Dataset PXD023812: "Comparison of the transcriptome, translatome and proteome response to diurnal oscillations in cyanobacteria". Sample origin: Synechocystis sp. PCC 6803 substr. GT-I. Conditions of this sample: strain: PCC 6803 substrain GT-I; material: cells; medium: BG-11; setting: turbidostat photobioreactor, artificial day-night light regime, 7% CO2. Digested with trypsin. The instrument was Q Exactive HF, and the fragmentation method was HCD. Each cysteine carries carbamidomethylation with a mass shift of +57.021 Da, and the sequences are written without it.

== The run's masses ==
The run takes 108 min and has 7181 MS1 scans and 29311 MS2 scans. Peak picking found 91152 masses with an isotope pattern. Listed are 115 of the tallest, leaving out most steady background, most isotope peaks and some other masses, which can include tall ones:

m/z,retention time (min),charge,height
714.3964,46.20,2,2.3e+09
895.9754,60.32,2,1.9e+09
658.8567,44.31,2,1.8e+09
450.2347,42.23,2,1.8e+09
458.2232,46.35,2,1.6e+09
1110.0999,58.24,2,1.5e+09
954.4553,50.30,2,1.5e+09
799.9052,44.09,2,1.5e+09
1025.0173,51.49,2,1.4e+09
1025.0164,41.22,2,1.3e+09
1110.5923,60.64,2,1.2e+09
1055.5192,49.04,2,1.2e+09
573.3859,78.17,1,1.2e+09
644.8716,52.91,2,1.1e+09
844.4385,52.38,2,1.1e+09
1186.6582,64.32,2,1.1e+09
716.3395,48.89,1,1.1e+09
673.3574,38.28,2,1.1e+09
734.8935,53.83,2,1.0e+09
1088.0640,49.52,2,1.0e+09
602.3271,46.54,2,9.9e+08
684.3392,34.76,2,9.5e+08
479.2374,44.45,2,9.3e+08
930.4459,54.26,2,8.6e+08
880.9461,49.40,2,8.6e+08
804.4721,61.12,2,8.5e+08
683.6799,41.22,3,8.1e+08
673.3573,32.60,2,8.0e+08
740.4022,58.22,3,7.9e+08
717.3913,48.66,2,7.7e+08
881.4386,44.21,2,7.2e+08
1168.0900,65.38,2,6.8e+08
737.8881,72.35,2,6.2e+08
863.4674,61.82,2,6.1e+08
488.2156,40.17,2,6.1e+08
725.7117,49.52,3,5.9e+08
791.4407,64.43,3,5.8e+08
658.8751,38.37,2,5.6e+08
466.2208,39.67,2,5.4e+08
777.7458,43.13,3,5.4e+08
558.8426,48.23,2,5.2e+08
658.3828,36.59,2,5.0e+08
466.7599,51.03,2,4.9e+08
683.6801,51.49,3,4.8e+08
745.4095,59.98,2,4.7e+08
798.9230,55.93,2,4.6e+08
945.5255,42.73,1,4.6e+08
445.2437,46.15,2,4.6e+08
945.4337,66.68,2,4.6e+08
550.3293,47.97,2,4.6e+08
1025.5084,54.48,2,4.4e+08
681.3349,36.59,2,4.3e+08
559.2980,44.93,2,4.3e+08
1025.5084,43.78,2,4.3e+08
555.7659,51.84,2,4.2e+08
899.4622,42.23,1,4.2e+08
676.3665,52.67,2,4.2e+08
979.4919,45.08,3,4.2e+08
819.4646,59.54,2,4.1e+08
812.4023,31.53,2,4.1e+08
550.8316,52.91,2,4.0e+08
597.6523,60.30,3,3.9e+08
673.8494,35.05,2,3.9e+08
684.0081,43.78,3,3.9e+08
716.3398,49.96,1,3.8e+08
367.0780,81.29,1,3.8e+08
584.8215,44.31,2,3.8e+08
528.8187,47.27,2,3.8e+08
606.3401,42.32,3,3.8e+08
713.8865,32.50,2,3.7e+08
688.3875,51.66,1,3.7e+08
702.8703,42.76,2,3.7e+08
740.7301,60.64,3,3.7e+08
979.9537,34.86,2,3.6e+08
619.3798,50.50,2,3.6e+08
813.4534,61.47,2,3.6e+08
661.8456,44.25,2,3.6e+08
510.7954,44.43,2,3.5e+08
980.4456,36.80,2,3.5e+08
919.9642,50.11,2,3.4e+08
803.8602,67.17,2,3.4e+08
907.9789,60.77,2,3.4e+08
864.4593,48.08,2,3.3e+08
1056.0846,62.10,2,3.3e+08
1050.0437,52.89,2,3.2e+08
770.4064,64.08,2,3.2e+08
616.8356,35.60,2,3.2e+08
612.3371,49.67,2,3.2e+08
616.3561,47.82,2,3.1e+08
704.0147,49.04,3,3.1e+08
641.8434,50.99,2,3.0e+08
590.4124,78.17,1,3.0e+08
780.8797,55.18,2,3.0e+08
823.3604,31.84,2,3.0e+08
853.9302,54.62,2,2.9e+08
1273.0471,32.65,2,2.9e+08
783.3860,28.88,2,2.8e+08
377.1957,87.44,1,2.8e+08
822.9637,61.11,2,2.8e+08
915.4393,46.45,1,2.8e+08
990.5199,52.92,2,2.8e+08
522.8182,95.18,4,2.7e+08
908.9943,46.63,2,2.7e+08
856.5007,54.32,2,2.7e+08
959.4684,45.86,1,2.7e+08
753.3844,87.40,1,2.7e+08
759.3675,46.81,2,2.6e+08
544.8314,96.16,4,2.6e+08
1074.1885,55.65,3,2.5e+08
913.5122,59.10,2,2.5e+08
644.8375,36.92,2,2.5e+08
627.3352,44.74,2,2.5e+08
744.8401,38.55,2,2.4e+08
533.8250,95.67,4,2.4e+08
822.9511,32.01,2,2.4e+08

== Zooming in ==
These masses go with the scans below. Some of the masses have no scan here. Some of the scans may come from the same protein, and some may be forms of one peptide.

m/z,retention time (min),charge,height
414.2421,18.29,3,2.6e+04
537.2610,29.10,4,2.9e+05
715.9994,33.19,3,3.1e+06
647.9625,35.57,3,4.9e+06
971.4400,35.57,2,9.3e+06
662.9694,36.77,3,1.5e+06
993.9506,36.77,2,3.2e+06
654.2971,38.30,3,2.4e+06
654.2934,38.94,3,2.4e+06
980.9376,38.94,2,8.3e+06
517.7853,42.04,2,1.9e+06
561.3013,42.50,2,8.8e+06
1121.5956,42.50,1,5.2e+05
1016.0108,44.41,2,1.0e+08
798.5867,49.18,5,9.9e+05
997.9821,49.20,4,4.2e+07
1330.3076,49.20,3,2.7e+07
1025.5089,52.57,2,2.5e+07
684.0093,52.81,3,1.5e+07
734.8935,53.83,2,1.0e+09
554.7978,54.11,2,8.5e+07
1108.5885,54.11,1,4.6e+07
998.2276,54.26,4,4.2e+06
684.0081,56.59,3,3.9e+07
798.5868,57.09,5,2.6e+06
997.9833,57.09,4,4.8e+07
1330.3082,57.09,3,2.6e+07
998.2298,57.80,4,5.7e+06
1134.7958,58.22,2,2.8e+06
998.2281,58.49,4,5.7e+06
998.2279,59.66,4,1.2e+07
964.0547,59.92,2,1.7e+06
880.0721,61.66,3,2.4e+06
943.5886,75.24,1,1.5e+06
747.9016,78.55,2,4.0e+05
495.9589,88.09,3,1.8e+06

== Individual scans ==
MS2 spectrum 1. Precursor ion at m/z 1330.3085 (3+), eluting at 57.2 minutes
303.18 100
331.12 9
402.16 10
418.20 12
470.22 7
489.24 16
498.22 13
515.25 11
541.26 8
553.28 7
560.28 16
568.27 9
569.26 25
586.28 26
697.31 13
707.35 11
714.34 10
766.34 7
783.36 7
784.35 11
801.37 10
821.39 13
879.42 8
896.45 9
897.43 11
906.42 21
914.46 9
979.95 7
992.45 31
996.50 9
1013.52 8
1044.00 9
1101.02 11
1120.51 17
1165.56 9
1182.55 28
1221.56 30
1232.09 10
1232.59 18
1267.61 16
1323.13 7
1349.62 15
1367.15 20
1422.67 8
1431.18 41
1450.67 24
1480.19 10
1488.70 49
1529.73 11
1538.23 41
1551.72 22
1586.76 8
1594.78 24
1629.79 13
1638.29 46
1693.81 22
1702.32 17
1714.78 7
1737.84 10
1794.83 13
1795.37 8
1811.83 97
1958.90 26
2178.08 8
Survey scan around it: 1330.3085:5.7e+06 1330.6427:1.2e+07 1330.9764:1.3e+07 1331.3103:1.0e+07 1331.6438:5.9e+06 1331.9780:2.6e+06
Match: ALTDNAQSLVN[Deamidated]GAAQAVYNKFPYTTQTQGNNFAADQR [firm, 99%]
Protein: C-phycocyanin alpha subunit (cpcA, Q54715)
Marked peaks: y2 = 303.18, int(TDN) = 331.12, int(TDNA) = 402.16, y3 = 418.20, y4 = 489.24, b5-NH3 = 498.22, b5 = 515.25, int(YNKF) = 553.28, y5 = 560.28, b6-H2O = 568.27, b6-NH3 = 569.26, b6 = 586.28, b7-NH3 = 697.31, y6 = 707.35, b7 = 714.34, b8-H2O = 783.36, b8-NH3 = 784.35, b8 = 801.37, y7 = 821.39, b9-H2O = 896.45, b9-NH3 = 897.43, y16(2+) = 906.42, b9 = 914.46, y17(2+) = 979.95, y9 = 992.45, b10-NH3 = 996.50, b10 = 1013.52, y18(2+) = 1044.00, y19(2+) = 1101.02, y10 = 1120.51, y20(2+) = 1182.55, y11 = 1221.56, y21(2+) = 1232.09, y21(2+) M+1 = 1232.59, y22(2+) = 1267.61, y23-NH3(2+) = 1323.13, y12 = 1349.62, y24(2+) = 1367.15, y26-NH3(2+) = 1422.67, y26(2+) = 1431.18, y13 = 1450.67, y27-NH3(2+) = 1480.19, y27(2+) = 1488.70, y28-NH3(2+) = 1529.73, y28(2+) = 1538.23, y14 = 1551.72, y29(2+) = 1594.78, y30-NH3(2+) = 1629.79, y30(2+) = 1638.29, y31-NH3(2+) = 1693.81, y31(2+) = 1702.32, y15 = 1714.78, y32(2+) = 1737.84, y16 = 1811.83, y17 = 1958.90, b21 = 2178.08

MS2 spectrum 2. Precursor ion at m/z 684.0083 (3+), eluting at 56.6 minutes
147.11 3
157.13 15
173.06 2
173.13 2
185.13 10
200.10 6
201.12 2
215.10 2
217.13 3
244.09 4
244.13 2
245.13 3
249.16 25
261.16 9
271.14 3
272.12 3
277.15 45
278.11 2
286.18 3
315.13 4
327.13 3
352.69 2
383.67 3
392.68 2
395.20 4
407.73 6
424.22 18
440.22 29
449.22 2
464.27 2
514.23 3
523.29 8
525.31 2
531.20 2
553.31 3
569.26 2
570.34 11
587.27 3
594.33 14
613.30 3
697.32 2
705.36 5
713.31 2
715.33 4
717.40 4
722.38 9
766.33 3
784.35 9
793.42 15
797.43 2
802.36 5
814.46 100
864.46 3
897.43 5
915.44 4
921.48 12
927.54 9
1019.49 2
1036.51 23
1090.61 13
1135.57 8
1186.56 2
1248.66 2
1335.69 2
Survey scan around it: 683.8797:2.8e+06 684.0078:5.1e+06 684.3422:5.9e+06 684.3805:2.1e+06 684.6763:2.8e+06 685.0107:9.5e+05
Match: ALTDN[Deamidated]AQSLVN[Deamidated]GAAQAVYNK [good, 95%]
Protein: C-phycocyanin alpha subunit (cpcA, Q54715)
Marked peaks: y1 = 147.11, a2 = 157.13, b2 = 185.13, int(GAA) = 200.10, int(N[Deamidated]GA) = 244.09, y2-NH3 = 244.13, y2 = 261.16, int(AAQ) = 271.14, int(VN[Deamidated]G) = 272.12, b3 = 286.18, int(N[Deamidated]AQ) = 315.13, y3 = 424.22, y4 = 523.29, b6-H2O = 569.26, b6 = 587.27, y5 = 594.33, b7-H2O = 697.32, y6-NH3 = 705.36, b7 = 715.33, y6 = 722.38, b8-H2O = 784.35, y7 = 793.42, b8 = 802.36, y8 = 864.46, b9-H2O = 897.43, b9 = 915.44, y9 = 921.48, y10-NH3 = 1019.49, y10 = 1036.51, y11 = 1135.57, b12 = 1186.56, y12 = 1248.66, y13 = 1335.69

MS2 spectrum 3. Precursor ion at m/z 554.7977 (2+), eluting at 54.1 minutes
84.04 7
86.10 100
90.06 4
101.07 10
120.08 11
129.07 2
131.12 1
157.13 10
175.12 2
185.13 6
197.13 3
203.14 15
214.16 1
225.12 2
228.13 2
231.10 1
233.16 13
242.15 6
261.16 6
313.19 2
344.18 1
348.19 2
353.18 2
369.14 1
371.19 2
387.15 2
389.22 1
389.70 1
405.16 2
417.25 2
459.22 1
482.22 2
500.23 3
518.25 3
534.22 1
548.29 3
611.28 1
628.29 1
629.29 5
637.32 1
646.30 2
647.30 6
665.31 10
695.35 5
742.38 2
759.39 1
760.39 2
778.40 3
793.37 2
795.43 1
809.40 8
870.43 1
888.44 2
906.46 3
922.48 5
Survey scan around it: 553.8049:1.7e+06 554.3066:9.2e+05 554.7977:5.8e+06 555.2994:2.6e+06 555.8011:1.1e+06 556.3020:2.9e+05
Match: FLSSTELQIA [firm, 99%]
Protein: C-phycocyanin alpha subunit (cpcA, Q54715)
Marked peaks: imm E-H2O = 84.04, imm L/I = 86.10, y1 = 90.06, imm Q = 101.07, imm F = 120.08, y2-H2O = 185.13, y2 = 203.14, int(LQ-CO) = 214.16, int(TE) = 231.10, a2 = 233.16, int(LQ) = 242.15, b2 = 261.16, y3-H2O = 313.19, int(TEL) = 344.18, b3 = 348.19, int(ELQ-H2O) = 353.18, int(ELQ) = 371.19, int(SSTE) = 405.16, a6 = 637.32, b6-H2O = 647.30, b6 = 665.31, b7-H2O = 760.39, b7 = 778.40, b8-H2O = 888.44, b8 = 906.46

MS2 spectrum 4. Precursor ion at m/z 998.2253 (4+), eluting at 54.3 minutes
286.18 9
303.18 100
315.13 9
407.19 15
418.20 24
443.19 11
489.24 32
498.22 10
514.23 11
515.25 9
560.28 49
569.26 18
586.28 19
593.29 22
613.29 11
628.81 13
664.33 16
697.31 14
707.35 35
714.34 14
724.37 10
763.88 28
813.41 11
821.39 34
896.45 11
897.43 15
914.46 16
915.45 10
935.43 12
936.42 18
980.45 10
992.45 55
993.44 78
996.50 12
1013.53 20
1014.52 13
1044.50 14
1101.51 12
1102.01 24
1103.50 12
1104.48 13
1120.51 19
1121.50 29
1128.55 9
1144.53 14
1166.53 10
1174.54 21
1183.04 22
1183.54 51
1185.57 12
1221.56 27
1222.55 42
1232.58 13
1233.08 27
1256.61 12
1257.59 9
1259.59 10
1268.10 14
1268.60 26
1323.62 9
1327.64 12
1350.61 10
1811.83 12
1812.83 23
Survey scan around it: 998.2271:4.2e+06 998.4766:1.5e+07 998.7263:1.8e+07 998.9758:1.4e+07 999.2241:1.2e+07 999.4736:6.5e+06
Against scan 1, the neutral mass is about 0.97 Da heavier. Recurring here: scan 1's b9, b10, y2, y3, y4, y5, y6 and y7. Shifted by that mass: that scan's y9 to 993.44, y10 to 1121.50, y11 to 1222.55, y12 to 1350.61, y16 to 1812.83.
Match: ALTDNAQSLVN[Deamidated]GAAQAVYNKFPYTTQTQGN[Deamidated]NFAADQR [tentative, 60%]; or ALTDNAQSLVN[Deamidated]GAAQAVYNKFPYTTQTQ[Deamidated]GNNFAADQR [speculative, 15%]; or ALTDNAQSLVN[Deamidated]GAAQAVYNKFPYTTQ[Deamidated]TQGNNFAADQR [speculative, 15%]
These differ only in where the modification sits.
Protein: C-phycocyanin alpha subunit (cpcA, Q54715)
Marked peaks, assuming the first: b3 = 286.18, y2 = 303.18, int(ADQ) = 315.13, y3 = 418.20, y4 = 489.24, b5-NH3 = 498.22, b5 = 515.25, y5 = 560.28, b6-NH3 = 569.26, b6 = 586.28, b7-NH3 = 697.31, y6 = 707.35, b7 = 714.34, y7 = 821.39, b9-H2O = 896.45, b9-NH3 = 897.43, b9 = 914.46, y8 = 936.42, y17(2+) = 980.45, y9 = 993.44, b10-NH3 = 996.50, b10 = 1013.53, y18(2+) = 1044.50, y19(2+) = 1101.51, y19(2+) M+1 = 1102.01, y10-H2O = 1103.50, y10-NH3 = 1104.48, y10 = 1121.50, b11 = 1128.55, y20-NH3(2+) = 1174.54, y20(2+) = 1183.04, y20(2+) M+1 = 1183.54, b12 = 1185.57, y11 = 1222.55, y21(2+) = 1232.58, y21(2+) M+1 = 1233.08, b13 = 1256.61, y22-NH3(2+) = 1259.59, y22(2+) = 1268.10, y22(2+) M+1 = 1268.60, y23-NH3(2+) = 1323.62, b14 = 1327.64, y12 = 1350.61, y16 = 1812.83

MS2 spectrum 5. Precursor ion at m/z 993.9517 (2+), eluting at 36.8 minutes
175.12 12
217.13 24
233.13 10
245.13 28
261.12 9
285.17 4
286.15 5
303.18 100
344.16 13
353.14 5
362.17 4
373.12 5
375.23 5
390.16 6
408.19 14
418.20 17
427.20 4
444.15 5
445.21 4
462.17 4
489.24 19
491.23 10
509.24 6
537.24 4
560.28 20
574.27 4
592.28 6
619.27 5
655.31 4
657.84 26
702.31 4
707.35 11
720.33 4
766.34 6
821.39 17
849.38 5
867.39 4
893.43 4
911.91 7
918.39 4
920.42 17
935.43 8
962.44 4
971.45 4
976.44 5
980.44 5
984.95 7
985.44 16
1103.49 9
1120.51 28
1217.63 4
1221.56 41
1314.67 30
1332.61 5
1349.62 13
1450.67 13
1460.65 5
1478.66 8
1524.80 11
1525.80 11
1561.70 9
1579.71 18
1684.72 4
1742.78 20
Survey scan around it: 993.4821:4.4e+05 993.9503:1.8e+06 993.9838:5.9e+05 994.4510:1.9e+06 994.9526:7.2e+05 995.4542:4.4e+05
Relative to scan 1, this peptide measures about 2002.01 Da lighter. Recurring here: scan 1's y3, y4, y5, y6, y7, y10, y11 and y12.
Match: FPYTT[Formyl]QTQGNNFAADQR [good, 85%]
Protein: C-phycocyanin alpha subunit (cpcA, Q54715)
Marked peaks: y1 = 175.12, a2 = 217.13, int(PY-CO) = 233.13, b2 = 245.13, int(PY) = 261.12, y2-H2O = 285.17, y2-NH3 = 286.15, y2 = 303.18, int(PYT-H2O) = 344.16, int(PYT) = 362.17, b3 = 408.19, y3 = 418.20, y4 = 489.24, b4-H2O = 491.23, b4 = 509.24, y5 = 560.28, int(PYTT[Formyl]Q) = 619.27, y6 = 707.35, b6 = 766.34, y7 = 821.39, b7-H2O = 849.38, b7 = 867.39, y16-NH3(2+) = 911.91, y16(2+) = 920.42, y8 = 935.43, precursor-H2O(2+) = 984.95, precursor-NH3(2+) = 985.44, y10-NH3 = 1103.49, y10 = 1120.51, y11 = 1221.56, y12 = 1349.62, y13-H2O = 1460.65, y13 = 1478.66, y14-H2O = 1561.70, y14 = 1579.71, b15 = 1684.72, y15 = 1742.78

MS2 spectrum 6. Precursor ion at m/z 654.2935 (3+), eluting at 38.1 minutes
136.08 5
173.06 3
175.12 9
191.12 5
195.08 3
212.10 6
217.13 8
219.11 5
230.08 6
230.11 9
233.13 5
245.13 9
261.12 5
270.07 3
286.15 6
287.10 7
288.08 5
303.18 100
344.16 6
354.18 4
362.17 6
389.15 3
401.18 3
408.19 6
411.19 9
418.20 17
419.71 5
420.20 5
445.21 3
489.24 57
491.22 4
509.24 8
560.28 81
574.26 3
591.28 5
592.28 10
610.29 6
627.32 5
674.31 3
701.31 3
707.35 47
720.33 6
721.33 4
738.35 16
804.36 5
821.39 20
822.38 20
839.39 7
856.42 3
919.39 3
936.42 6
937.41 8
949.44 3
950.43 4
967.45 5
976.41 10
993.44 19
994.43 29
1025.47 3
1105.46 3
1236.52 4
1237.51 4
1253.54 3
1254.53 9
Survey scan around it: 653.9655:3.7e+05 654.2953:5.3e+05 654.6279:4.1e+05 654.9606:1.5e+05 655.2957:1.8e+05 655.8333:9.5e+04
Against scan 1, this peptide measures about 2028.05 Da lighter. Recurring here: that scan's y2, y3, y4, y5 and y6.
Match: FPYTTQTQGN[Deamidated]N[Deamidated]FAADQR [good, 90%]
Protein: C-phycocyanin alpha subunit (cpcA, Q54715)
Marked peaks: imm Y = 136.08, int(GN[Deamidated]) = 173.06, y1 = 175.12, int(FA-CO) = 191.12, int(TQ-H2O) = 212.10, a2 = 217.13, int(FA) = 219.11, int(TQ) = 230.11, int(PY-CO) = 233.13, b2 = 245.13, int(PY) = 261.12, y2-NH3 = 286.15, int(GN[Deamidated]N[Deamidated]) = 288.08, y2 = 303.18, int(PYT-H2O) = 344.16, y6(2+) = 354.18, int(PYT) = 362.17, y3-NH3 = 401.18, b3 = 408.19, y3 = 418.20, y4 = 489.24, b4-H2O = 491.22, b4 = 509.24, y5 = 560.28, int(PYTTQ) = 591.28, b5-H2O = 592.28, b5 = 610.29, y6 = 707.35, b6-H2O = 720.33, b6 = 738.35, y7-H2O = 804.36, b7-H2O = 821.39, y7 = 822.38, b7 = 839.39, y8-H2O = 919.39, y8 = 937.41, b8-H2O = 949.44, b8-NH3 = 950.43, b8 = 967.45, y9-H2O = 976.41, y9 = 994.43, y10-NH3 = 1105.46, b11-H2O = 1236.52, b11-NH3 = 1237.51, b11 = 1254.53

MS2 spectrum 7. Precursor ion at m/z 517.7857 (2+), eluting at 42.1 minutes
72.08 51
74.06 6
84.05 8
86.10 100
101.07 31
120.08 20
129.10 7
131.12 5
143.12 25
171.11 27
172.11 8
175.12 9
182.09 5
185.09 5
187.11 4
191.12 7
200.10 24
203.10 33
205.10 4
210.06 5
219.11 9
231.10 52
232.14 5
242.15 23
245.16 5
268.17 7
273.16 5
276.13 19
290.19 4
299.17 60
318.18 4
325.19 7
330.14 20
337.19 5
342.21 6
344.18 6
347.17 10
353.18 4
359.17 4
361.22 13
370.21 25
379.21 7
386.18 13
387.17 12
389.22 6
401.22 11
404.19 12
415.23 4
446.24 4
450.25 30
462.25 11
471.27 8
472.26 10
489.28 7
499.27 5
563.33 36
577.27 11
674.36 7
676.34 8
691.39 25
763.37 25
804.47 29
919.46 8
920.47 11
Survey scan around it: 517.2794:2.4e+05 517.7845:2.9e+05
Match: TELQIAFGR [firm, 99%]
Protein: C-phycocyanin alpha subunit (cpcA, Q54715)
Marked peaks: a1 = 74.06, imm E-H2O = 84.05, imm L/I = 86.10, imm Q = 101.07, imm F = 120.08, y1 = 175.12, a2 = 203.10, b2 = 231.10, y2 = 232.14, int(AFG) = 276.13, b3 = 344.18, y3 = 379.21, int(IAFG) = 389.22, y4 = 450.25, y5 = 563.33, y6-NH3 = 674.36, y6 = 691.39, y7 = 804.47

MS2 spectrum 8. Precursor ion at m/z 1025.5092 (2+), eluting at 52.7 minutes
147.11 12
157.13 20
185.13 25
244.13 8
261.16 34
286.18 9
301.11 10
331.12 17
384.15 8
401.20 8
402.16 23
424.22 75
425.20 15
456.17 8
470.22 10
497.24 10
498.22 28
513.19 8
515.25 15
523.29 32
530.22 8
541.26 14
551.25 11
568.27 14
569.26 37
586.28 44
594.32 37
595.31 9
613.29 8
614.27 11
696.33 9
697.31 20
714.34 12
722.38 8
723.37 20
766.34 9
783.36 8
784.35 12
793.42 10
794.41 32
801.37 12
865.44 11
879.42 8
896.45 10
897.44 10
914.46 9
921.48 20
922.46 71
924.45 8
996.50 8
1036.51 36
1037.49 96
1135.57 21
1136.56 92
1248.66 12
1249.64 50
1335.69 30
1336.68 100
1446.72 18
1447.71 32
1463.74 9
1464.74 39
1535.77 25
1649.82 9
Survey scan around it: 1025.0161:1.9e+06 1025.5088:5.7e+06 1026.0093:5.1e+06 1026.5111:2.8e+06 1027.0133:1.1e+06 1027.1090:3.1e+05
Same neutral mass as scan 2, in a different charge state, but 4 min earlier. A modification may sit on another residue here, which would move the fragments between the two sites. Shared peaks include that scan's b2, b3, y1, y2, y3, y4 and y5.
Match: ALTDNAQSLVN[Deamidated]GAAQ[Deamidated]AVYNK [firm, 98%]
Protein: C-phycocyanin alpha subunit (cpcA, Q54715)
Marked peaks: y1 = 147.11, a2 = 157.13, b2 = 185.13, y2-NH3 = 244.13, y2 = 261.16, b3 = 286.18, int(DNA) = 301.11, int(TDN) = 331.12, b4 = 401.20, int(TDNA) = 402.16, y3 = 424.22, b5-H2O = 497.24, b5-NH3 = 498.22, b5 = 515.25, y4 = 523.29, b6-H2O = 568.27, b6-NH3 = 569.26, b6 = 586.28, y5 = 594.32, b7-H2O = 696.33, b7-NH3 = 697.31, b7 = 714.34, y6 = 723.37, b8-H2O = 783.36, b8-NH3 = 784.35, y7 = 794.41, b8 = 801.37, y8 = 865.44, b9-H2O = 896.45, b9-NH3 = 897.44, b9 = 914.46, y9 = 922.46, y18-H2O(2+) = 924.45, b10-NH3 = 996.50, y10 = 1037.49, y11 = 1136.56, y12 = 1249.64, y13 = 1336.68, y14-H2O = 1446.72, y14-NH3 = 1447.71, y14 = 1464.74, y15 = 1535.77, y16 = 1649.82

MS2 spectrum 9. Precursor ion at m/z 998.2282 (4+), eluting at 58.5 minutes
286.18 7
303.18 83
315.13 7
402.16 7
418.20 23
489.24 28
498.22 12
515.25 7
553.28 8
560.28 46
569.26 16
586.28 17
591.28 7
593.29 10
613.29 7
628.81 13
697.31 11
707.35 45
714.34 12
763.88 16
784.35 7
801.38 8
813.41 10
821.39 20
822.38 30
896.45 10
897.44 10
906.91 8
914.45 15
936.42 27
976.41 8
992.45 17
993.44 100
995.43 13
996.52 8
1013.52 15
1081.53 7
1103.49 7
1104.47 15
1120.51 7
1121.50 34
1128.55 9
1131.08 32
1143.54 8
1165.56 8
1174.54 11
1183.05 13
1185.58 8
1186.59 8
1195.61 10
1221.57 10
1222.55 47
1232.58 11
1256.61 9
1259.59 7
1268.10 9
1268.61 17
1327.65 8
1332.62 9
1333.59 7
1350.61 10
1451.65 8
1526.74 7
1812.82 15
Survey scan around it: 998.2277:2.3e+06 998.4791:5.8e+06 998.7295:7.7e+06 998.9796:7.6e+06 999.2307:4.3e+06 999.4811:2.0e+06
Against scan 1, the neutral mass is about 0.98 Da heavier. Recurring here: that scan's b8, b9, b10, y2, y3, y4, y5 and y6. Shifted by that mass: that scan's y7 to 822.38, y9 to 993.44, y10 to 1121.50, y11 to 1222.55, y12 to 1350.61.
Match: ALTDNAQSLVN[Deamidated]GAAQAVYNKFPYTTQTQGNN[Deamidated]FAADQR [fair, 65%]; or ALTDNAQSLVN[Deamidated]GAAQAVYNKFPYTTQTQGN[Deamidated]NFAADQR [speculative, 30%]
These differ only in where the modification sits.
Protein: C-phycocyanin alpha subunit (cpcA, Q54715)
Marked peaks, assuming the first: b3 = 286.18, y2 = 303.18, int(ADQ) = 315.13, int(TDNA) = 402.16, y3 = 418.20, y4 = 489.24, b5-NH3 = 498.22, b5 = 515.25, int(YNKF) = 553.28, y5 = 560.28, b6-NH3 = 569.26, b6 = 586.28, int(PYTTQ) = 591.28, b7-NH3 = 697.31, y6 = 707.35, b7 = 714.34, b8-NH3 = 784.35, b8 = 801.38, y7 = 822.38, b9-H2O = 896.45, b9-NH3 = 897.44, y16(2+) = 906.91, b9 = 914.45, y8 = 936.42, y9-NH3 = 976.41, y9 = 993.44, b10 = 1013.52, y10-H2O = 1103.49, y10-NH3 = 1104.47, y10 = 1121.50, b11 = 1128.55, y20-NH3(2+) = 1174.54, y20(2+) = 1183.05, b12 = 1185.58, b12 M+1 = 1186.59, y11 = 1222.55, y21(2+) = 1232.58, b13 = 1256.61, y22-NH3(2+) = 1259.59, y22(2+) = 1268.10, y22(2+) M+1 = 1268.61, b14 = 1327.65, y12-NH3 = 1333.59, y12 = 1350.61, y13 = 1451.65, b16 = 1526.74, y16 = 1812.82

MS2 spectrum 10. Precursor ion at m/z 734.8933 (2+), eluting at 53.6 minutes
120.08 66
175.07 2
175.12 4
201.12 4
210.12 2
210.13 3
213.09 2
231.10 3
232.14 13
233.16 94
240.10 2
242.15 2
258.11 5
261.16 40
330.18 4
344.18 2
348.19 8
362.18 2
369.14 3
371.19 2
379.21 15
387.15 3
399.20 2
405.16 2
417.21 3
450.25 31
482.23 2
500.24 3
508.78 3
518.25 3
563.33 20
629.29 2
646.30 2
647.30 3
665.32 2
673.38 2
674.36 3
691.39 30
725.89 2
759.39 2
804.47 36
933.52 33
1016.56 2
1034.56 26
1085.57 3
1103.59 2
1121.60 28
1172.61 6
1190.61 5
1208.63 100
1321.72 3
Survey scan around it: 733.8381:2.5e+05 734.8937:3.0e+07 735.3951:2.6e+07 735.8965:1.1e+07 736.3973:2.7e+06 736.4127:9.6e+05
Relative to scan 3, this peptide measures about 360.19 Da heavier. The peaks in common include scan 3's b2, b3 and b6. Shifted by that mass: that scan's y1 to 450.25 (y4 here), y2 to 563.33 (y5 here).
Match: FLSSTELQIAFGR [firm, 99%]
Protein: C-phycocyanin alpha subunit (cpcA, Q54715)
Marked peaks: imm F = 120.08, int(SS) = 175.07, y1 = 175.12, int(LS) = 201.12, int(TE-H2O) = 213.09, int(TE) = 231.10, y2 = 232.14, a2 = 233.16, int(LQ) = 242.15, b2 = 261.16, b3-H2O = 330.18, int(TEL) = 344.18, b3 = 348.19, y3-NH3 = 362.18, int(ELQ) = 371.19, y3 = 379.21, int(SSTE) = 405.16, b4-H2O = 417.21, y4 = 450.25, y9-H2O(2+) = 508.78, y5 = 563.33, b6-H2O = 647.30, b6 = 665.32, y6-NH3 = 674.36, y6 = 691.39, precursor-H2O(2+) = 725.89, y7 = 804.47, y8 = 933.52, y9-H2O = 1016.56, y9 = 1034.56, y10-H2O = 1103.59, y10 = 1121.60, y11-H2O = 1190.61, y11 = 1208.63, y12 = 1321.72

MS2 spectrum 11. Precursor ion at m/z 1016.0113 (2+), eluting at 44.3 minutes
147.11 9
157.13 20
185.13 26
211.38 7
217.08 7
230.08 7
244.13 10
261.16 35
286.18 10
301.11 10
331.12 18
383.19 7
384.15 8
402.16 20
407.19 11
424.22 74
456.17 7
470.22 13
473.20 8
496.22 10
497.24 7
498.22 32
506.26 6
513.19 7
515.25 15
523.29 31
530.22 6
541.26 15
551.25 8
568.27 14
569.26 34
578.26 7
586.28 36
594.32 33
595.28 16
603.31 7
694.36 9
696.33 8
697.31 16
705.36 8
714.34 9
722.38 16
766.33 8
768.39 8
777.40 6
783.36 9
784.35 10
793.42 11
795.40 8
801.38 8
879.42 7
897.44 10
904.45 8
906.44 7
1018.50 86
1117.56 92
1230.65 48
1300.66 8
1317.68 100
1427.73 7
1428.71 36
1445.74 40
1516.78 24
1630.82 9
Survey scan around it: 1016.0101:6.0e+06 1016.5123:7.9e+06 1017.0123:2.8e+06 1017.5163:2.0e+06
Match: no peptide assigned

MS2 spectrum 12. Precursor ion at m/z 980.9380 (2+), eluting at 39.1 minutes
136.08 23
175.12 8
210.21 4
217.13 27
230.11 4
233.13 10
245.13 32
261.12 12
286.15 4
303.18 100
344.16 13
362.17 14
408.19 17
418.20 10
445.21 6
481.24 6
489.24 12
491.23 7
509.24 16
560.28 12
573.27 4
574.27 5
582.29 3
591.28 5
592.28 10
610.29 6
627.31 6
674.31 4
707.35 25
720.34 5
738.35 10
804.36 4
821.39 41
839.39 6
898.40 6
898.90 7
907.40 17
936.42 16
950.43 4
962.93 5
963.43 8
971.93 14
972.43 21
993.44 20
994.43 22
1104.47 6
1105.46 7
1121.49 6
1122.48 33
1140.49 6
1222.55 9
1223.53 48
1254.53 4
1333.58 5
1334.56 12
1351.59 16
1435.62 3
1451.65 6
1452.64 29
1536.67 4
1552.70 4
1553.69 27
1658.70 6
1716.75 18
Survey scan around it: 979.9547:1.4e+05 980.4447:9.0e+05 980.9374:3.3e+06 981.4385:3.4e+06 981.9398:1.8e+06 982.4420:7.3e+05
Same neutral mass as scan 6, in a different charge state. A modification may sit on another residue here, which would move the fragments between the two sites. Shared peaks include that scan's b7, b11, y1, y2, y3, y4, y5 and y6.
Match: FPYTTQTQ[Deamidated]GN[Deamidated]NFAADQR [firm, 98%]
Protein: C-phycocyanin alpha subunit (cpcA, Q54715)
Marked peaks: imm Y = 136.08, y1 = 175.12, a2 = 217.13, int(TQ) = 230.11, int(PY-CO) = 233.13, b2 = 245.13, int(PY) = 261.12, y2-NH3 = 286.15, y2 = 303.18, int(PYT-H2O) = 344.16, int(PYT) = 362.17, b3 = 408.19, y3 = 418.20, a4 = 481.24, y4 = 489.24, b4-H2O = 491.23, b4 = 509.24, y5 = 560.28, a5 = 582.29, int(PYTTQ) = 591.28, b5-H2O = 592.28, b5 = 610.29, y6 = 707.35, b6-H2O = 720.34, b6 = 738.35, y7-NH3 = 804.36, y7 = 821.39, b7 = 839.39, y16-H2O(2+) = 898.40, y16-H2O(2+) M+1 = 898.90, y16(2+) = 907.40, y8 = 936.42, b8-H2O = 950.43, precursor-H2O(2+) = 971.93, precursor-NH3(2+) = 972.43, y9 = 993.44, y10-H2O = 1104.47, y10-NH3 = 1105.46, y10 = 1122.48, b10 = 1140.49, y11 = 1223.53, b11 = 1254.53, y12-H2O = 1333.58, y12-NH3 = 1334.56, y12 = 1351.59, y13-NH3 = 1435.62, y13 = 1452.64, y14-NH3 = 1536.67, y14 = 1553.69, b15 = 1658.70, y15 = 1716.75

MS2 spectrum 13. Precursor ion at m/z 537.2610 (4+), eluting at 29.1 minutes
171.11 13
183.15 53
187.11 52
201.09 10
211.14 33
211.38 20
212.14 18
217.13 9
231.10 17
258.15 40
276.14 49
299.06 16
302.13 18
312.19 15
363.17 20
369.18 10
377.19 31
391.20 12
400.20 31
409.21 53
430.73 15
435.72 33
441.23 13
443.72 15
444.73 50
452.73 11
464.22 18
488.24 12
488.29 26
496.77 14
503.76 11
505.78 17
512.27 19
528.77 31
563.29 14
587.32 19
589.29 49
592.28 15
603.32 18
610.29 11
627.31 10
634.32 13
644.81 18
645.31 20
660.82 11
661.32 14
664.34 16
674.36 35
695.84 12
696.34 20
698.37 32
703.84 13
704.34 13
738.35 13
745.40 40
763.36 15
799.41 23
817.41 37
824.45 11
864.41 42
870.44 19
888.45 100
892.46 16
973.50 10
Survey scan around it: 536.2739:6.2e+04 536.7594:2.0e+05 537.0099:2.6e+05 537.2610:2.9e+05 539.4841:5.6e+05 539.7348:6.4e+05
Match: FPYTTQTQGNNFAADQRGK picked at isotope +2 [firm, 99%]
Protein: C-phycocyanin alpha subunit (cpcA, Q54715)
Marked peaks: y2-NH3 = 187.11, a2 = 217.13, y4 = 488.29, y9(2+) = 503.76, y11(2+) = 589.29, b5-H2O = 592.28, y5 = 603.32, b5 = 610.29, y12-NH3(2+) = 644.81, y12-NH3(2+) M+1 = 645.31, y6 = 674.36, y13(2+) = 703.84, y13(2+) M+1 = 704.34, b6 = 738.35, y7 = 745.40, y8 = 892.46

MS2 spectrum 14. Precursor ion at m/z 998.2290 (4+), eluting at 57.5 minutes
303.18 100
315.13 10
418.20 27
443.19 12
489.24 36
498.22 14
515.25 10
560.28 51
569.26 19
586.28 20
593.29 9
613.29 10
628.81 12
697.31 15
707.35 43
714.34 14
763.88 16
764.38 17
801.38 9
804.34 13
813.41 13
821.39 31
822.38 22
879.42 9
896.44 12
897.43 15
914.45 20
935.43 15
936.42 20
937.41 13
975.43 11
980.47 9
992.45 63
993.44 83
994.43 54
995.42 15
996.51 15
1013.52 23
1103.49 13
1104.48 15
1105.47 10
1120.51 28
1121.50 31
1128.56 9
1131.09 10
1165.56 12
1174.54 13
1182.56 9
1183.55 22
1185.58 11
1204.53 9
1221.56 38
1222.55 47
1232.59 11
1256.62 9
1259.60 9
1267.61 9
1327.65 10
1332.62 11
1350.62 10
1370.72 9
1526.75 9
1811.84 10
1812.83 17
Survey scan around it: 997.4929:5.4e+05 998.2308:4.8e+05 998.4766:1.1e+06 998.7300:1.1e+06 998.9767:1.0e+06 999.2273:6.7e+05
Match: ALTDNAQSLVN[Deamidated]GAAQAVYNKFPYTTQTQGNNFAADQR picked at isotope +1 [speculative, 35%]; or ALTDNAQSLVN[Deamidated]GAAQAVYN[Deamidated]KFPYTTQTQGNNFAADQR [speculative, 30%]; or ALTDNAQSLVN[Deamidated]GAAQAVYNKFPYTTQ[Deamidated]TQGNNFAADQR [speculative, 15%]
Protein: C-phycocyanin alpha subunit (cpcA, Q54715), if the peptide is right
Marked peaks, assuming the first: y2 = 303.18, int(ADQ) = 315.13, y3 = 418.20, y4 = 489.24, b5-NH3 = 498.22, b5 = 515.25, y5 = 560.28, b6-NH3 = 569.26, b6 = 586.28, b7-NH3 = 697.31, y6 = 707.35, b7 = 714.34, b8 = 801.38, y7 = 821.39, b9-H2O = 896.44, b9-NH3 = 897.43, b9 = 914.45, y8 = 935.43, y9-NH3 = 975.43, y9 = 992.45, b10 = 1013.52, y10-NH3 = 1103.49, y10 = 1120.51, b11 = 1128.56, y20(2+) = 1182.56, b12 = 1185.58, y11-NH3 = 1204.53, y11 = 1221.56, b13 = 1256.62, y22(2+) = 1267.61, b14 = 1327.65, b16 = 1526.75, y16 = 1811.84, y16 M+1 = 1812.83

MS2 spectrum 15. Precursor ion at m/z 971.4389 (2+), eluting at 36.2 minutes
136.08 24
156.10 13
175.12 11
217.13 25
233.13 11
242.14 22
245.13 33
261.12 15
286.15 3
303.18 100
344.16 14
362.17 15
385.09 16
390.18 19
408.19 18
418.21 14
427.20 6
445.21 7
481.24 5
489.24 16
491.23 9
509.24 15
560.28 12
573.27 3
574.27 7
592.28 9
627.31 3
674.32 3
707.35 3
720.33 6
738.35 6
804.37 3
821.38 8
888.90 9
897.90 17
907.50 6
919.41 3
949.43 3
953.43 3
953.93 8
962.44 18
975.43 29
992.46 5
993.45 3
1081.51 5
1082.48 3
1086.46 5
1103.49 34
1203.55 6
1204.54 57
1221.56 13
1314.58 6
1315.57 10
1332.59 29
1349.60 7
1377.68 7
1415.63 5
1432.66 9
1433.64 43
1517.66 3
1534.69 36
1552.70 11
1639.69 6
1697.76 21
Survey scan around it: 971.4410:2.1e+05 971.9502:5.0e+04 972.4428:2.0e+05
Match: none found

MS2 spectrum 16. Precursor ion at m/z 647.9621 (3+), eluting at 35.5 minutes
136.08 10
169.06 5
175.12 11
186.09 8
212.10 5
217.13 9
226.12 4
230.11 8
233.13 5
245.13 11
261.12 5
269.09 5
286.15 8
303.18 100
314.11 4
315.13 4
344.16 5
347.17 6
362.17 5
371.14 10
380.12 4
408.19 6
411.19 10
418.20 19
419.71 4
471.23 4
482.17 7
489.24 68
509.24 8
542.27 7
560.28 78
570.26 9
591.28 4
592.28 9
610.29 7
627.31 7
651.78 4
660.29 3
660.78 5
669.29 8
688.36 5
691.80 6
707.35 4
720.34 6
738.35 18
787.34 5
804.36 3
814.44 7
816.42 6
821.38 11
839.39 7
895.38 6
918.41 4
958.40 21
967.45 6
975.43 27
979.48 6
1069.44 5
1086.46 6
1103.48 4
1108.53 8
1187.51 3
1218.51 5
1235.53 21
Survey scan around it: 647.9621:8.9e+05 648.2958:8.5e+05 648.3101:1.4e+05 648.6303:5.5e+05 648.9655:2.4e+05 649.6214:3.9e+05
Relative to scan 6, this peptide measures about 18.99 Da lighter. Shared peaks include that scan's b7, b8, y1, y2, y3, y4, y5 and y6. Shifted by that mass: scan 6's b11 to 1235.53, y8 to 918.41, y9 to 975.43.
Match: FPYTTQTQGNN[Ammonia-loss]FAADQR [fair, 65%]; or FPYTTQTQGN[Ammonia-loss]NFAADQR [speculative, 10%]
These differ only in where the modification sits.
Protein: C-phycocyanin alpha subunit (cpcA, Q54715), if the peptide is right
Marked peaks, assuming the first: imm Y = 136.08, y1 = 175.12, int(QG) = 186.09, int(TQ-H2O) = 212.10, a2 = 217.13, int(TQ) = 230.11, int(PY-CO) = 233.13, b2 = 245.13, int(PY) = 261.12, int(GNN[Ammonia-loss]) = 269.09, y2-NH3 = 286.15, y2 = 303.18, int(ADQ) = 315.13, int(PYT-H2O) = 344.16, int(PYT) = 362.17, b3 = 408.19, y3 = 418.20, y4-H2O = 471.23, y4 = 489.24, b4 = 509.24, y5-H2O = 542.27, y5 = 560.28, int(PYTTQ) = 591.28, b5-H2O = 592.28, b5 = 610.29, y6 = 707.35, b6-H2O = 720.34, b6 = 738.35, y7-NH3 = 787.34, y7 = 804.36, b7-H2O = 821.38, b7 = 839.39, y8 = 918.41, y9-NH3 = 958.40, b8 = 967.45, y9 = 975.43, y10-NH3 = 1086.46, y10 = 1103.48, y11-NH3 = 1187.51, b11-NH3 = 1218.51, b11 = 1235.53

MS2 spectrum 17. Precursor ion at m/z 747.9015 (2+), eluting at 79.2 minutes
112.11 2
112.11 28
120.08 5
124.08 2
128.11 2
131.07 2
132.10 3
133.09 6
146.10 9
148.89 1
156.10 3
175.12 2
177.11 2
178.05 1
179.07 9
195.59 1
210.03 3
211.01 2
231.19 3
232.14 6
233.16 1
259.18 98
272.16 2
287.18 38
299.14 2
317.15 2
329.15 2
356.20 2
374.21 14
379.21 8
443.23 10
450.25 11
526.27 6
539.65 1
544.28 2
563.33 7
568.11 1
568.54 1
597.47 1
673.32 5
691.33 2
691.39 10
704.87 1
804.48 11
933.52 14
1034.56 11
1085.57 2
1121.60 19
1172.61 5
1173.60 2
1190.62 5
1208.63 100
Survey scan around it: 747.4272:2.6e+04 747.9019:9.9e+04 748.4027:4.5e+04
Compared with scan 10, this peptide measures about 26.02 Da heavier. The peaks in common include scan 10's y4, y5, y6, y7, y8, y9, y10 and y11. Shifted by that mass: scan 10's b2 to 287.18, b3 to 374.21, b6 to 691.33.
Match: [Delta:H(2)C(2)]-FLSSTELQIAFGR [fair, 65%]
Protein: C-phycocyanin alpha subunit (cpcA, Q54715), if the peptide is right
Marked peaks: imm F = 120.08, a1 = 146.10, y1 = 175.12, y2 = 232.14, a2 = 259.18, b2 = 287.18, b3-H2O = 356.20, b3 = 374.21, y3 = 379.21, b4-H2O = 443.23, y4 = 450.25, b5-H2O = 544.28, y5 = 563.33, b6-H2O = 673.32, b6 = 691.33, y6 = 691.39, y7 = 804.48, y8 = 933.52, y9 = 1034.56, y10 = 1121.60, y11-H2O = 1190.62, y11 = 1208.63

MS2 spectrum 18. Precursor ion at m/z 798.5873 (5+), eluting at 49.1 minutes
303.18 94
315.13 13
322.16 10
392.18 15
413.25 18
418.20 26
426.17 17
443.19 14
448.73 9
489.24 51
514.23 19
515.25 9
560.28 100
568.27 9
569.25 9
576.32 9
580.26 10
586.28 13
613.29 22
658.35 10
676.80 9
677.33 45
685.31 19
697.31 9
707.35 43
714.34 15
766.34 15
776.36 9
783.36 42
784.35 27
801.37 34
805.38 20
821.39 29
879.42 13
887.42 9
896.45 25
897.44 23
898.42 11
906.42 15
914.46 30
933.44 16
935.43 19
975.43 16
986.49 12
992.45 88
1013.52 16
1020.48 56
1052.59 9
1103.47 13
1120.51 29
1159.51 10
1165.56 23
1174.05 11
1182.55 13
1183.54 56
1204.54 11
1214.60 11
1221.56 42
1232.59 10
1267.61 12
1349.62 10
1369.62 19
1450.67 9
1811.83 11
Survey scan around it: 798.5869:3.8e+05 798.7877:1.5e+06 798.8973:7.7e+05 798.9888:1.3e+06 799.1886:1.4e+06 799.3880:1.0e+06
Same neutral mass as scan 1, in a different charge state, but 8 min earlier. The peaks in common include that scan's y10, y11, y12, y13, y16, y16(2+), y20(2+) and y22(2+).
Match: ALTDNAQSLVN[Deamidated]GAAQAVYNKFPYTTQTQGNNFAADQR [good, 85%]; or ALTDNAQSLVNGAAQ[Deamidated]AVYNKFPYTTQTQGNNFAADQR [speculative, 5%]
Protein: C-phycocyanin alpha subunit (cpcA, Q54715)
Marked peaks, assuming the first: y2 = 303.18, int(ADQ) = 315.13, y3 = 418.20, y4 = 489.24, b5 = 515.25, y5 = 560.28, b6-H2O = 568.27, b6-NH3 = 569.25, b6 = 586.28, b7-NH3 = 697.31, y6 = 707.35, b7 = 714.34, y14(2+) = 776.36, b8-H2O = 783.36, b8-NH3 = 784.35, b8 = 801.37, y7 = 821.39, b9-H2O = 896.45, b9-NH3 = 897.44, y16(2+) = 906.42, b9 = 914.46, y8 = 935.43, y9-NH3 = 975.43, y9 = 992.45, b10 = 1013.52, y10 = 1120.51, y20-NH3(2+) = 1174.05, y20(2+) = 1182.55, y11-NH3 = 1204.54, y11 = 1221.56, y22(2+) = 1267.61, y12 = 1349.62, y13 = 1450.67, y16 = 1811.83

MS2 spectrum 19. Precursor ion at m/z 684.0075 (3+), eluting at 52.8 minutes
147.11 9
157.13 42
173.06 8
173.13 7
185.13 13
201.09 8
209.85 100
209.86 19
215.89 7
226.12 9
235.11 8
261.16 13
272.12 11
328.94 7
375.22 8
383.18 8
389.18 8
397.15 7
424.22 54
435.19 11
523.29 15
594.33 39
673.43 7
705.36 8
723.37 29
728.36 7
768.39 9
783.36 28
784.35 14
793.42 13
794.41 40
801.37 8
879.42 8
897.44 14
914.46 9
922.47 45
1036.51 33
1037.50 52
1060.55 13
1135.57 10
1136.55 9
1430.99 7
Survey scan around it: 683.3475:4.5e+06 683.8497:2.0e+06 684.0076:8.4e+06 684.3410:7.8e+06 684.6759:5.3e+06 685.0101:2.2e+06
Same precursor as scan 2, but 4 min earlier. A modification may sit on another residue here, which would move the fragments between the two sites. Shared peaks include scan 2's b2, y1, y2, y3, y4 and y5.
Match: ALTDNAQSLVN[Deamidated]GAAQ[Deamidated]AVYNK [good, 95%]
Protein: C-phycocyanin alpha subunit (cpcA, Q54715)
Marked peaks: y1 = 147.11, a2 = 157.13, int(N[Deamidated]G) = 173.06, b2 = 185.13, int(AQ[Deamidated]) = 201.09, y2 = 261.16, int(VN[Deamidated]G) = 272.12, y3 = 424.22, y4 = 523.29, y5 = 594.33, y6 = 723.37, y15(2+) = 768.39, b8-H2O = 783.36, b8-NH3 = 784.35, y7 = 794.41, b8 = 801.37, b9-NH3 = 897.44, b9 = 914.46, y9 = 922.47, y10 = 1037.50, y11 = 1136.55

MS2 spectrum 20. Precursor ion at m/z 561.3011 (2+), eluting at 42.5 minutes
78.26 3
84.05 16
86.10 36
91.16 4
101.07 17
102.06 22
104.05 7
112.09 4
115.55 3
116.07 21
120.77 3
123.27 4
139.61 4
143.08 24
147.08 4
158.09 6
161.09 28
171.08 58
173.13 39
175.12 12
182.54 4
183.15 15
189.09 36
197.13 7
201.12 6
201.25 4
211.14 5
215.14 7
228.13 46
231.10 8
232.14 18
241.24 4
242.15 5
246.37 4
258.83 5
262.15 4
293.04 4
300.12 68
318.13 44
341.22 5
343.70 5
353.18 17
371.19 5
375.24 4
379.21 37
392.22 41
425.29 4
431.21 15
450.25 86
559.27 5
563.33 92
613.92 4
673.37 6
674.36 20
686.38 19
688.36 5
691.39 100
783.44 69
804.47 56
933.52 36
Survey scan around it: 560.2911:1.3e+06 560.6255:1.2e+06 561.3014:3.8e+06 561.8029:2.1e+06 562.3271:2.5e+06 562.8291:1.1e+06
Relative to scan 7, the neutral mass is about 87.03 Da heavier. Shared peaks include scan 7's y1, y2, y3, y4, y5, y6 and y7. Shifted by that mass: that scan's b2 to 318.13 (b3 here), b3 to 431.21 (b4 here).
Match: STELQIAFGR [firm, 99%]
Protein: C-phycocyanin alpha subunit (cpcA, Q54715)
Marked peaks: imm E-H2O = 84.05, imm L/I = 86.10, imm Q = 101.07, imm E = 102.06, imm R-NH3 = 112.09, y1-NH3 = 158.09, a2 = 161.09, b2-H2O = 171.08, y1 = 175.12, b2 = 189.09, int(TE) = 231.10, y2 = 232.14, int(LQ) = 242.15, b3-H2O = 300.12, b3 = 318.13, int(ELQ-H2O) = 353.18, int(ELQ) = 371.19, y3 = 379.21, b4 = 431.21, y4 = 450.25, b5 = 559.27, y5 = 563.33, y6-NH3 = 674.36, y6 = 691.39, y7 = 804.47, y8 = 933.52

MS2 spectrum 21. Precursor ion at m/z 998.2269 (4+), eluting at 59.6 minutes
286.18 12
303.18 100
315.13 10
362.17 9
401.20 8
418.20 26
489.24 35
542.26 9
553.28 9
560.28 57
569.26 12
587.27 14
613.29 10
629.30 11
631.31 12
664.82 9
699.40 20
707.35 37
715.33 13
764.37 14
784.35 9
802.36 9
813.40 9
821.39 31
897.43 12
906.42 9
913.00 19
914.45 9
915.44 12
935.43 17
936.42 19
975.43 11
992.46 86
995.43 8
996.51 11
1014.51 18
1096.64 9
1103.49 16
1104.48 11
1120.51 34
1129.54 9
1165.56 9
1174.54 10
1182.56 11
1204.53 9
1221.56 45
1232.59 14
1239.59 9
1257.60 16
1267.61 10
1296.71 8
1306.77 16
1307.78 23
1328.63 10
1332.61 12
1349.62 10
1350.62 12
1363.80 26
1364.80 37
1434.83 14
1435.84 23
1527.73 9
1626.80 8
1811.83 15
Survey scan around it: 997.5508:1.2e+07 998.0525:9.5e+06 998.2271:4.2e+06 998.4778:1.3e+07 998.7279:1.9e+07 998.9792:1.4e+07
Relative to scan 1, the neutral mass is about 0.97 Da heavier. Shared peaks include that scan's y9, y10, y11, y12, y16, y16(2+), y20(2+) and y22(2+). Shifted by that mass: scan 1's b6 to 587.27, b7 to 715.33, b8 to 802.36, b9 to 915.44, b10 to 1014.51.
Match: ALTDN[Deamidated]AQSLVN[Deamidated]GAAQAVYNKFPYTTQTQGNNFAADQR [firm, 98%]
Protein: C-phycocyanin alpha subunit (cpcA, Q54715)
Marked peaks: b3 = 286.18, y2 = 303.18, int(N[Deamidated]AQ) = 315.13, int(PYT) = 362.17, b4 = 401.20, y3 = 418.20, y4 = 489.24, int(YNKF) = 553.28, y5 = 560.28, b6-H2O = 569.26, b6 = 587.27, y6 = 707.35, b7 = 715.33, b8-H2O = 784.35, b8 = 802.36, y7 = 821.39, b9-H2O = 897.43, y16(2+) = 906.42, b9 = 915.44, y8 = 935.43, y9-NH3 = 975.43, y9 = 992.46, b10-H2O = 996.51, b10 = 1014.51, y10-NH3 = 1103.49, y10 = 1120.51, b11 = 1129.54, y20(2+) = 1182.56, y11-NH3 = 1204.53, y11 = 1221.56, b13-H2O = 1239.59, b13 = 1257.60, y22(2+) = 1267.61, b14 = 1328.63, y12 = 1349.62, y12 M+1 = 1350.62, b16 = 1527.73, b17 = 1626.80, y16 = 1811.83

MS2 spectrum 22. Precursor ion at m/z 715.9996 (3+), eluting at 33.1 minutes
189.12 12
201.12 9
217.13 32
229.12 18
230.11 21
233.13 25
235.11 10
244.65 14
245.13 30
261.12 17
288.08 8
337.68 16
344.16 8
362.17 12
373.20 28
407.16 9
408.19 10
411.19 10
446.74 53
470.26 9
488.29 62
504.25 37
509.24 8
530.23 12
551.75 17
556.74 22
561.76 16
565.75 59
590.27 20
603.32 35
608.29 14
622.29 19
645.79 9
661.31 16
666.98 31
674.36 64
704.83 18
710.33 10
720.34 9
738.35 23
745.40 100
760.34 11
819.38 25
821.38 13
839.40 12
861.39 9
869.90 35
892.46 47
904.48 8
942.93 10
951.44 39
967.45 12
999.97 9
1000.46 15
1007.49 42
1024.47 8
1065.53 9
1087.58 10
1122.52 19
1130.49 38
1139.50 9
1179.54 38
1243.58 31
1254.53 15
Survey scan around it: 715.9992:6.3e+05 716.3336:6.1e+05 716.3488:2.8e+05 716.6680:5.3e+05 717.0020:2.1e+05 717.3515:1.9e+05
Relative to scan 12, this peptide measures about 185.12 Da heavier. Recurring here: scan 12's b2, b3, b4, b6, b7 and b11. Moved by the same mass: scan 12's y2 to 488.29 (y4 here), y3 to 603.32 (y5 here), y4 to 674.36 (y6 here), y5 to 745.40 (y7 here), y6 to 892.46 (y8 here).
Match: FPYTTQTQGN[Deamidated]N[Deamidated]FAADQRGK [firm, 99%]
Protein: C-phycocyanin alpha subunit (cpcA, Q54715)
Marked peaks: a2 = 217.13, int(TQ) = 230.11, int(PY-CO) = 233.13, y4(2+) = 244.65, b2 = 245.13, int(PY) = 261.12, int(GN[Deamidated]N[Deamidated]) = 288.08, y6(2+) = 337.68, int(PYT-H2O) = 344.16, int(PYT) = 362.17, y7(2+) = 373.20, b3 = 408.19, y8(2+) = 446.74, y4 = 488.29, y9(2+) = 504.25, b4 = 509.24, y10(2+) = 561.76, y11(2+) = 590.27, y5 = 603.32, y12-NH3(2+) = 645.79, y18(3+) = 666.98, y6 = 674.36, y13(2+) = 704.83, precursor-NH3(3+) = 710.33, b6-H2O = 720.34, b6 = 738.35, y7 = 745.40, y14-NH3(2+) = 760.34, y15(2+) = 819.38, b7-H2O = 821.38, b7 = 839.40, y16-NH3(2+) = 861.39, y16(2+) = 869.90, y8 = 892.46, y17-NH3(2+) = 942.93, y17(2+) = 951.44, b8 = 967.45, y18(2+) = 999.97, y18(2+) M+1 = 1000.46, y9 = 1007.49, b9 = 1024.47, y10 = 1122.52, b10 = 1139.50, y11 = 1179.54, b11 = 1254.53

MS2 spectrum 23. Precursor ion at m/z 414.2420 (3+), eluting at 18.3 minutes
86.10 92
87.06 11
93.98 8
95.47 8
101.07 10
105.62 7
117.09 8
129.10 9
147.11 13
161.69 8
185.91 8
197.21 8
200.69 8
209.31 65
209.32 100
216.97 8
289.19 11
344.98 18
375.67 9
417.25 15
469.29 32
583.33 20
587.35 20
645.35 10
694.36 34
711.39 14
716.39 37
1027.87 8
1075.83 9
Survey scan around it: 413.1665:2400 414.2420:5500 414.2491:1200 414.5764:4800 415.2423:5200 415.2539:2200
Match: LRQANAGLQAAK [firm, 99%]
Protein: C-phycocyanin alpha subunit (cpcA, Q54715)
Marked peaks: imm L/I = 86.10, imm N = 87.06, imm Q = 101.07, y1-H2O = 129.10, y1 = 147.11, y3 = 289.19, y4 = 417.25, b4 = 469.29, b5 = 583.33, y6 = 587.35, b7-NH3 = 694.36, b7 = 711.39

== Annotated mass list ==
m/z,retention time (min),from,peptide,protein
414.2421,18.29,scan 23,LRQANAGLQAAK,cpcA
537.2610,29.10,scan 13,FPYTTQTQGNNFAADQRGK picked at isotope +2,cpcA
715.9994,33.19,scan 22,FPYTTQTQGN[Deamidated]N[Deamidated]FAADQRGK,cpcA
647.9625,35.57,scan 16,FPYTTQTQGNN[Ammonia-loss]FAADQR (uncertain),"cpcA, if the peptide is right"
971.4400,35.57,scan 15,unknown,-
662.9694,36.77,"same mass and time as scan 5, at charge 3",FPYTT[Formyl]QTQGNNFAADQR,cpcA
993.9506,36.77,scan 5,FPYTT[Formyl]QTQGNNFAADQR,cpcA
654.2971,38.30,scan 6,FPYTTQTQGN[Deamidated]N[Deamidated]FAADQR,cpcA
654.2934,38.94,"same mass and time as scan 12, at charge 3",FPYTTQTQ[Deamidated]GN[Deamidated]NFAADQR,cpcA
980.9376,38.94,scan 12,FPYTTQTQ[Deamidated]GN[Deamidated]NFAADQR,cpcA
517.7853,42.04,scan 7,TELQIAFGR,cpcA
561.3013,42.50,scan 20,STELQIAFGR,cpcA
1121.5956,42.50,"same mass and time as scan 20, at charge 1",STELQIAFGR,cpcA
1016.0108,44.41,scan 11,unknown,-
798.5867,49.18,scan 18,ALTDNAQSLVN[Deamidated]GAAQAVYNKFPYTTQTQGNNFAADQR,cpcA
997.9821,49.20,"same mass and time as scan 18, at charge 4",ALTDNAQSLVN[Deamidated]GAAQAVYNKFPYTTQTQGNNFAADQR,cpcA
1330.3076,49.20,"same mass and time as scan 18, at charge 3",ALTDNAQSLVN[Deamidated]GAAQAVYNKFPYTTQTQGNNFAADQR,cpcA
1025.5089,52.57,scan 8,ALTDNAQSLVN[Deamidated]GAAQ[Deamidated]AVYNK,cpcA
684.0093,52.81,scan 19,ALTDNAQSLVN[Deamidated]GAAQ[Deamidated]AVYNK,cpcA
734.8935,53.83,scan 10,FLSSTELQIAFGR,cpcA
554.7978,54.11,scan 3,FLSSTELQIA,cpcA
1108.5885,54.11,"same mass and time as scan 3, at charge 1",FLSSTELQIA,cpcA
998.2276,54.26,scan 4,ALTDNAQSLVN[Deamidated]GAAQAVYNKFPYTTQTQGN[Deamidated]NFAADQR (site uncertain),cpcA
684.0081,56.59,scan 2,ALTDN[Deamidated]AQSLVN[Deamidated]GAAQAVYNK,cpcA
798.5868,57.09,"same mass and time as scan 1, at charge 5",ALTDNAQSLVN[Deamidated]GAAQAVYNKFPYTTQTQGNNFAADQR,cpcA
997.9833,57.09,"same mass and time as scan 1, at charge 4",ALTDNAQSLVN[Deamidated]GAAQAVYNKFPYTTQTQGNNFAADQR,cpcA
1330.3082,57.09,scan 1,ALTDNAQSLVN[Deamidated]GAAQAVYNKFPYTTQTQGNNFAADQR,cpcA
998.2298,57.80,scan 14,ALTDNAQSLVN[Deamidated]GAAQAVYNKFPYTTQTQGNNFAADQR picked at isotope +1 (only a guess),"cpcA, if the peptide is right"
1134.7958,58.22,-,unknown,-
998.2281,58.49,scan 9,ALTDNAQSLVN[Deamidated]GAAQAVYNKFPYTTQTQGNN[Deamidated]FAADQR (site uncertain),cpcA
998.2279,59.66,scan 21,ALTDN[Deamidated]AQSLVN[Deamidated]GAAQAVYNKFPYTTQTQGNNFAADQR,cpcA
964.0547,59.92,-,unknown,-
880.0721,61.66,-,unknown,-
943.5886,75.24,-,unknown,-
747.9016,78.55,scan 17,[Delta:H(2)C(2)]-FLSSTELQIAFGR (uncertain),"cpcA, if the peptide is right"
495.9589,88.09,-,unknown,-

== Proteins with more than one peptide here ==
- Scans 1, 2, 3, 4, 5, 6, 7, 8, 9, 10, 12, 13, 18, 19, 20, 21, 22 and 23: 9 peptides of C-phycocyanin alpha subunit (cpcA, Q54715). These scans cover residues 18-81 of its 162 residues. Scans 14, 16 and 17 may belong here too.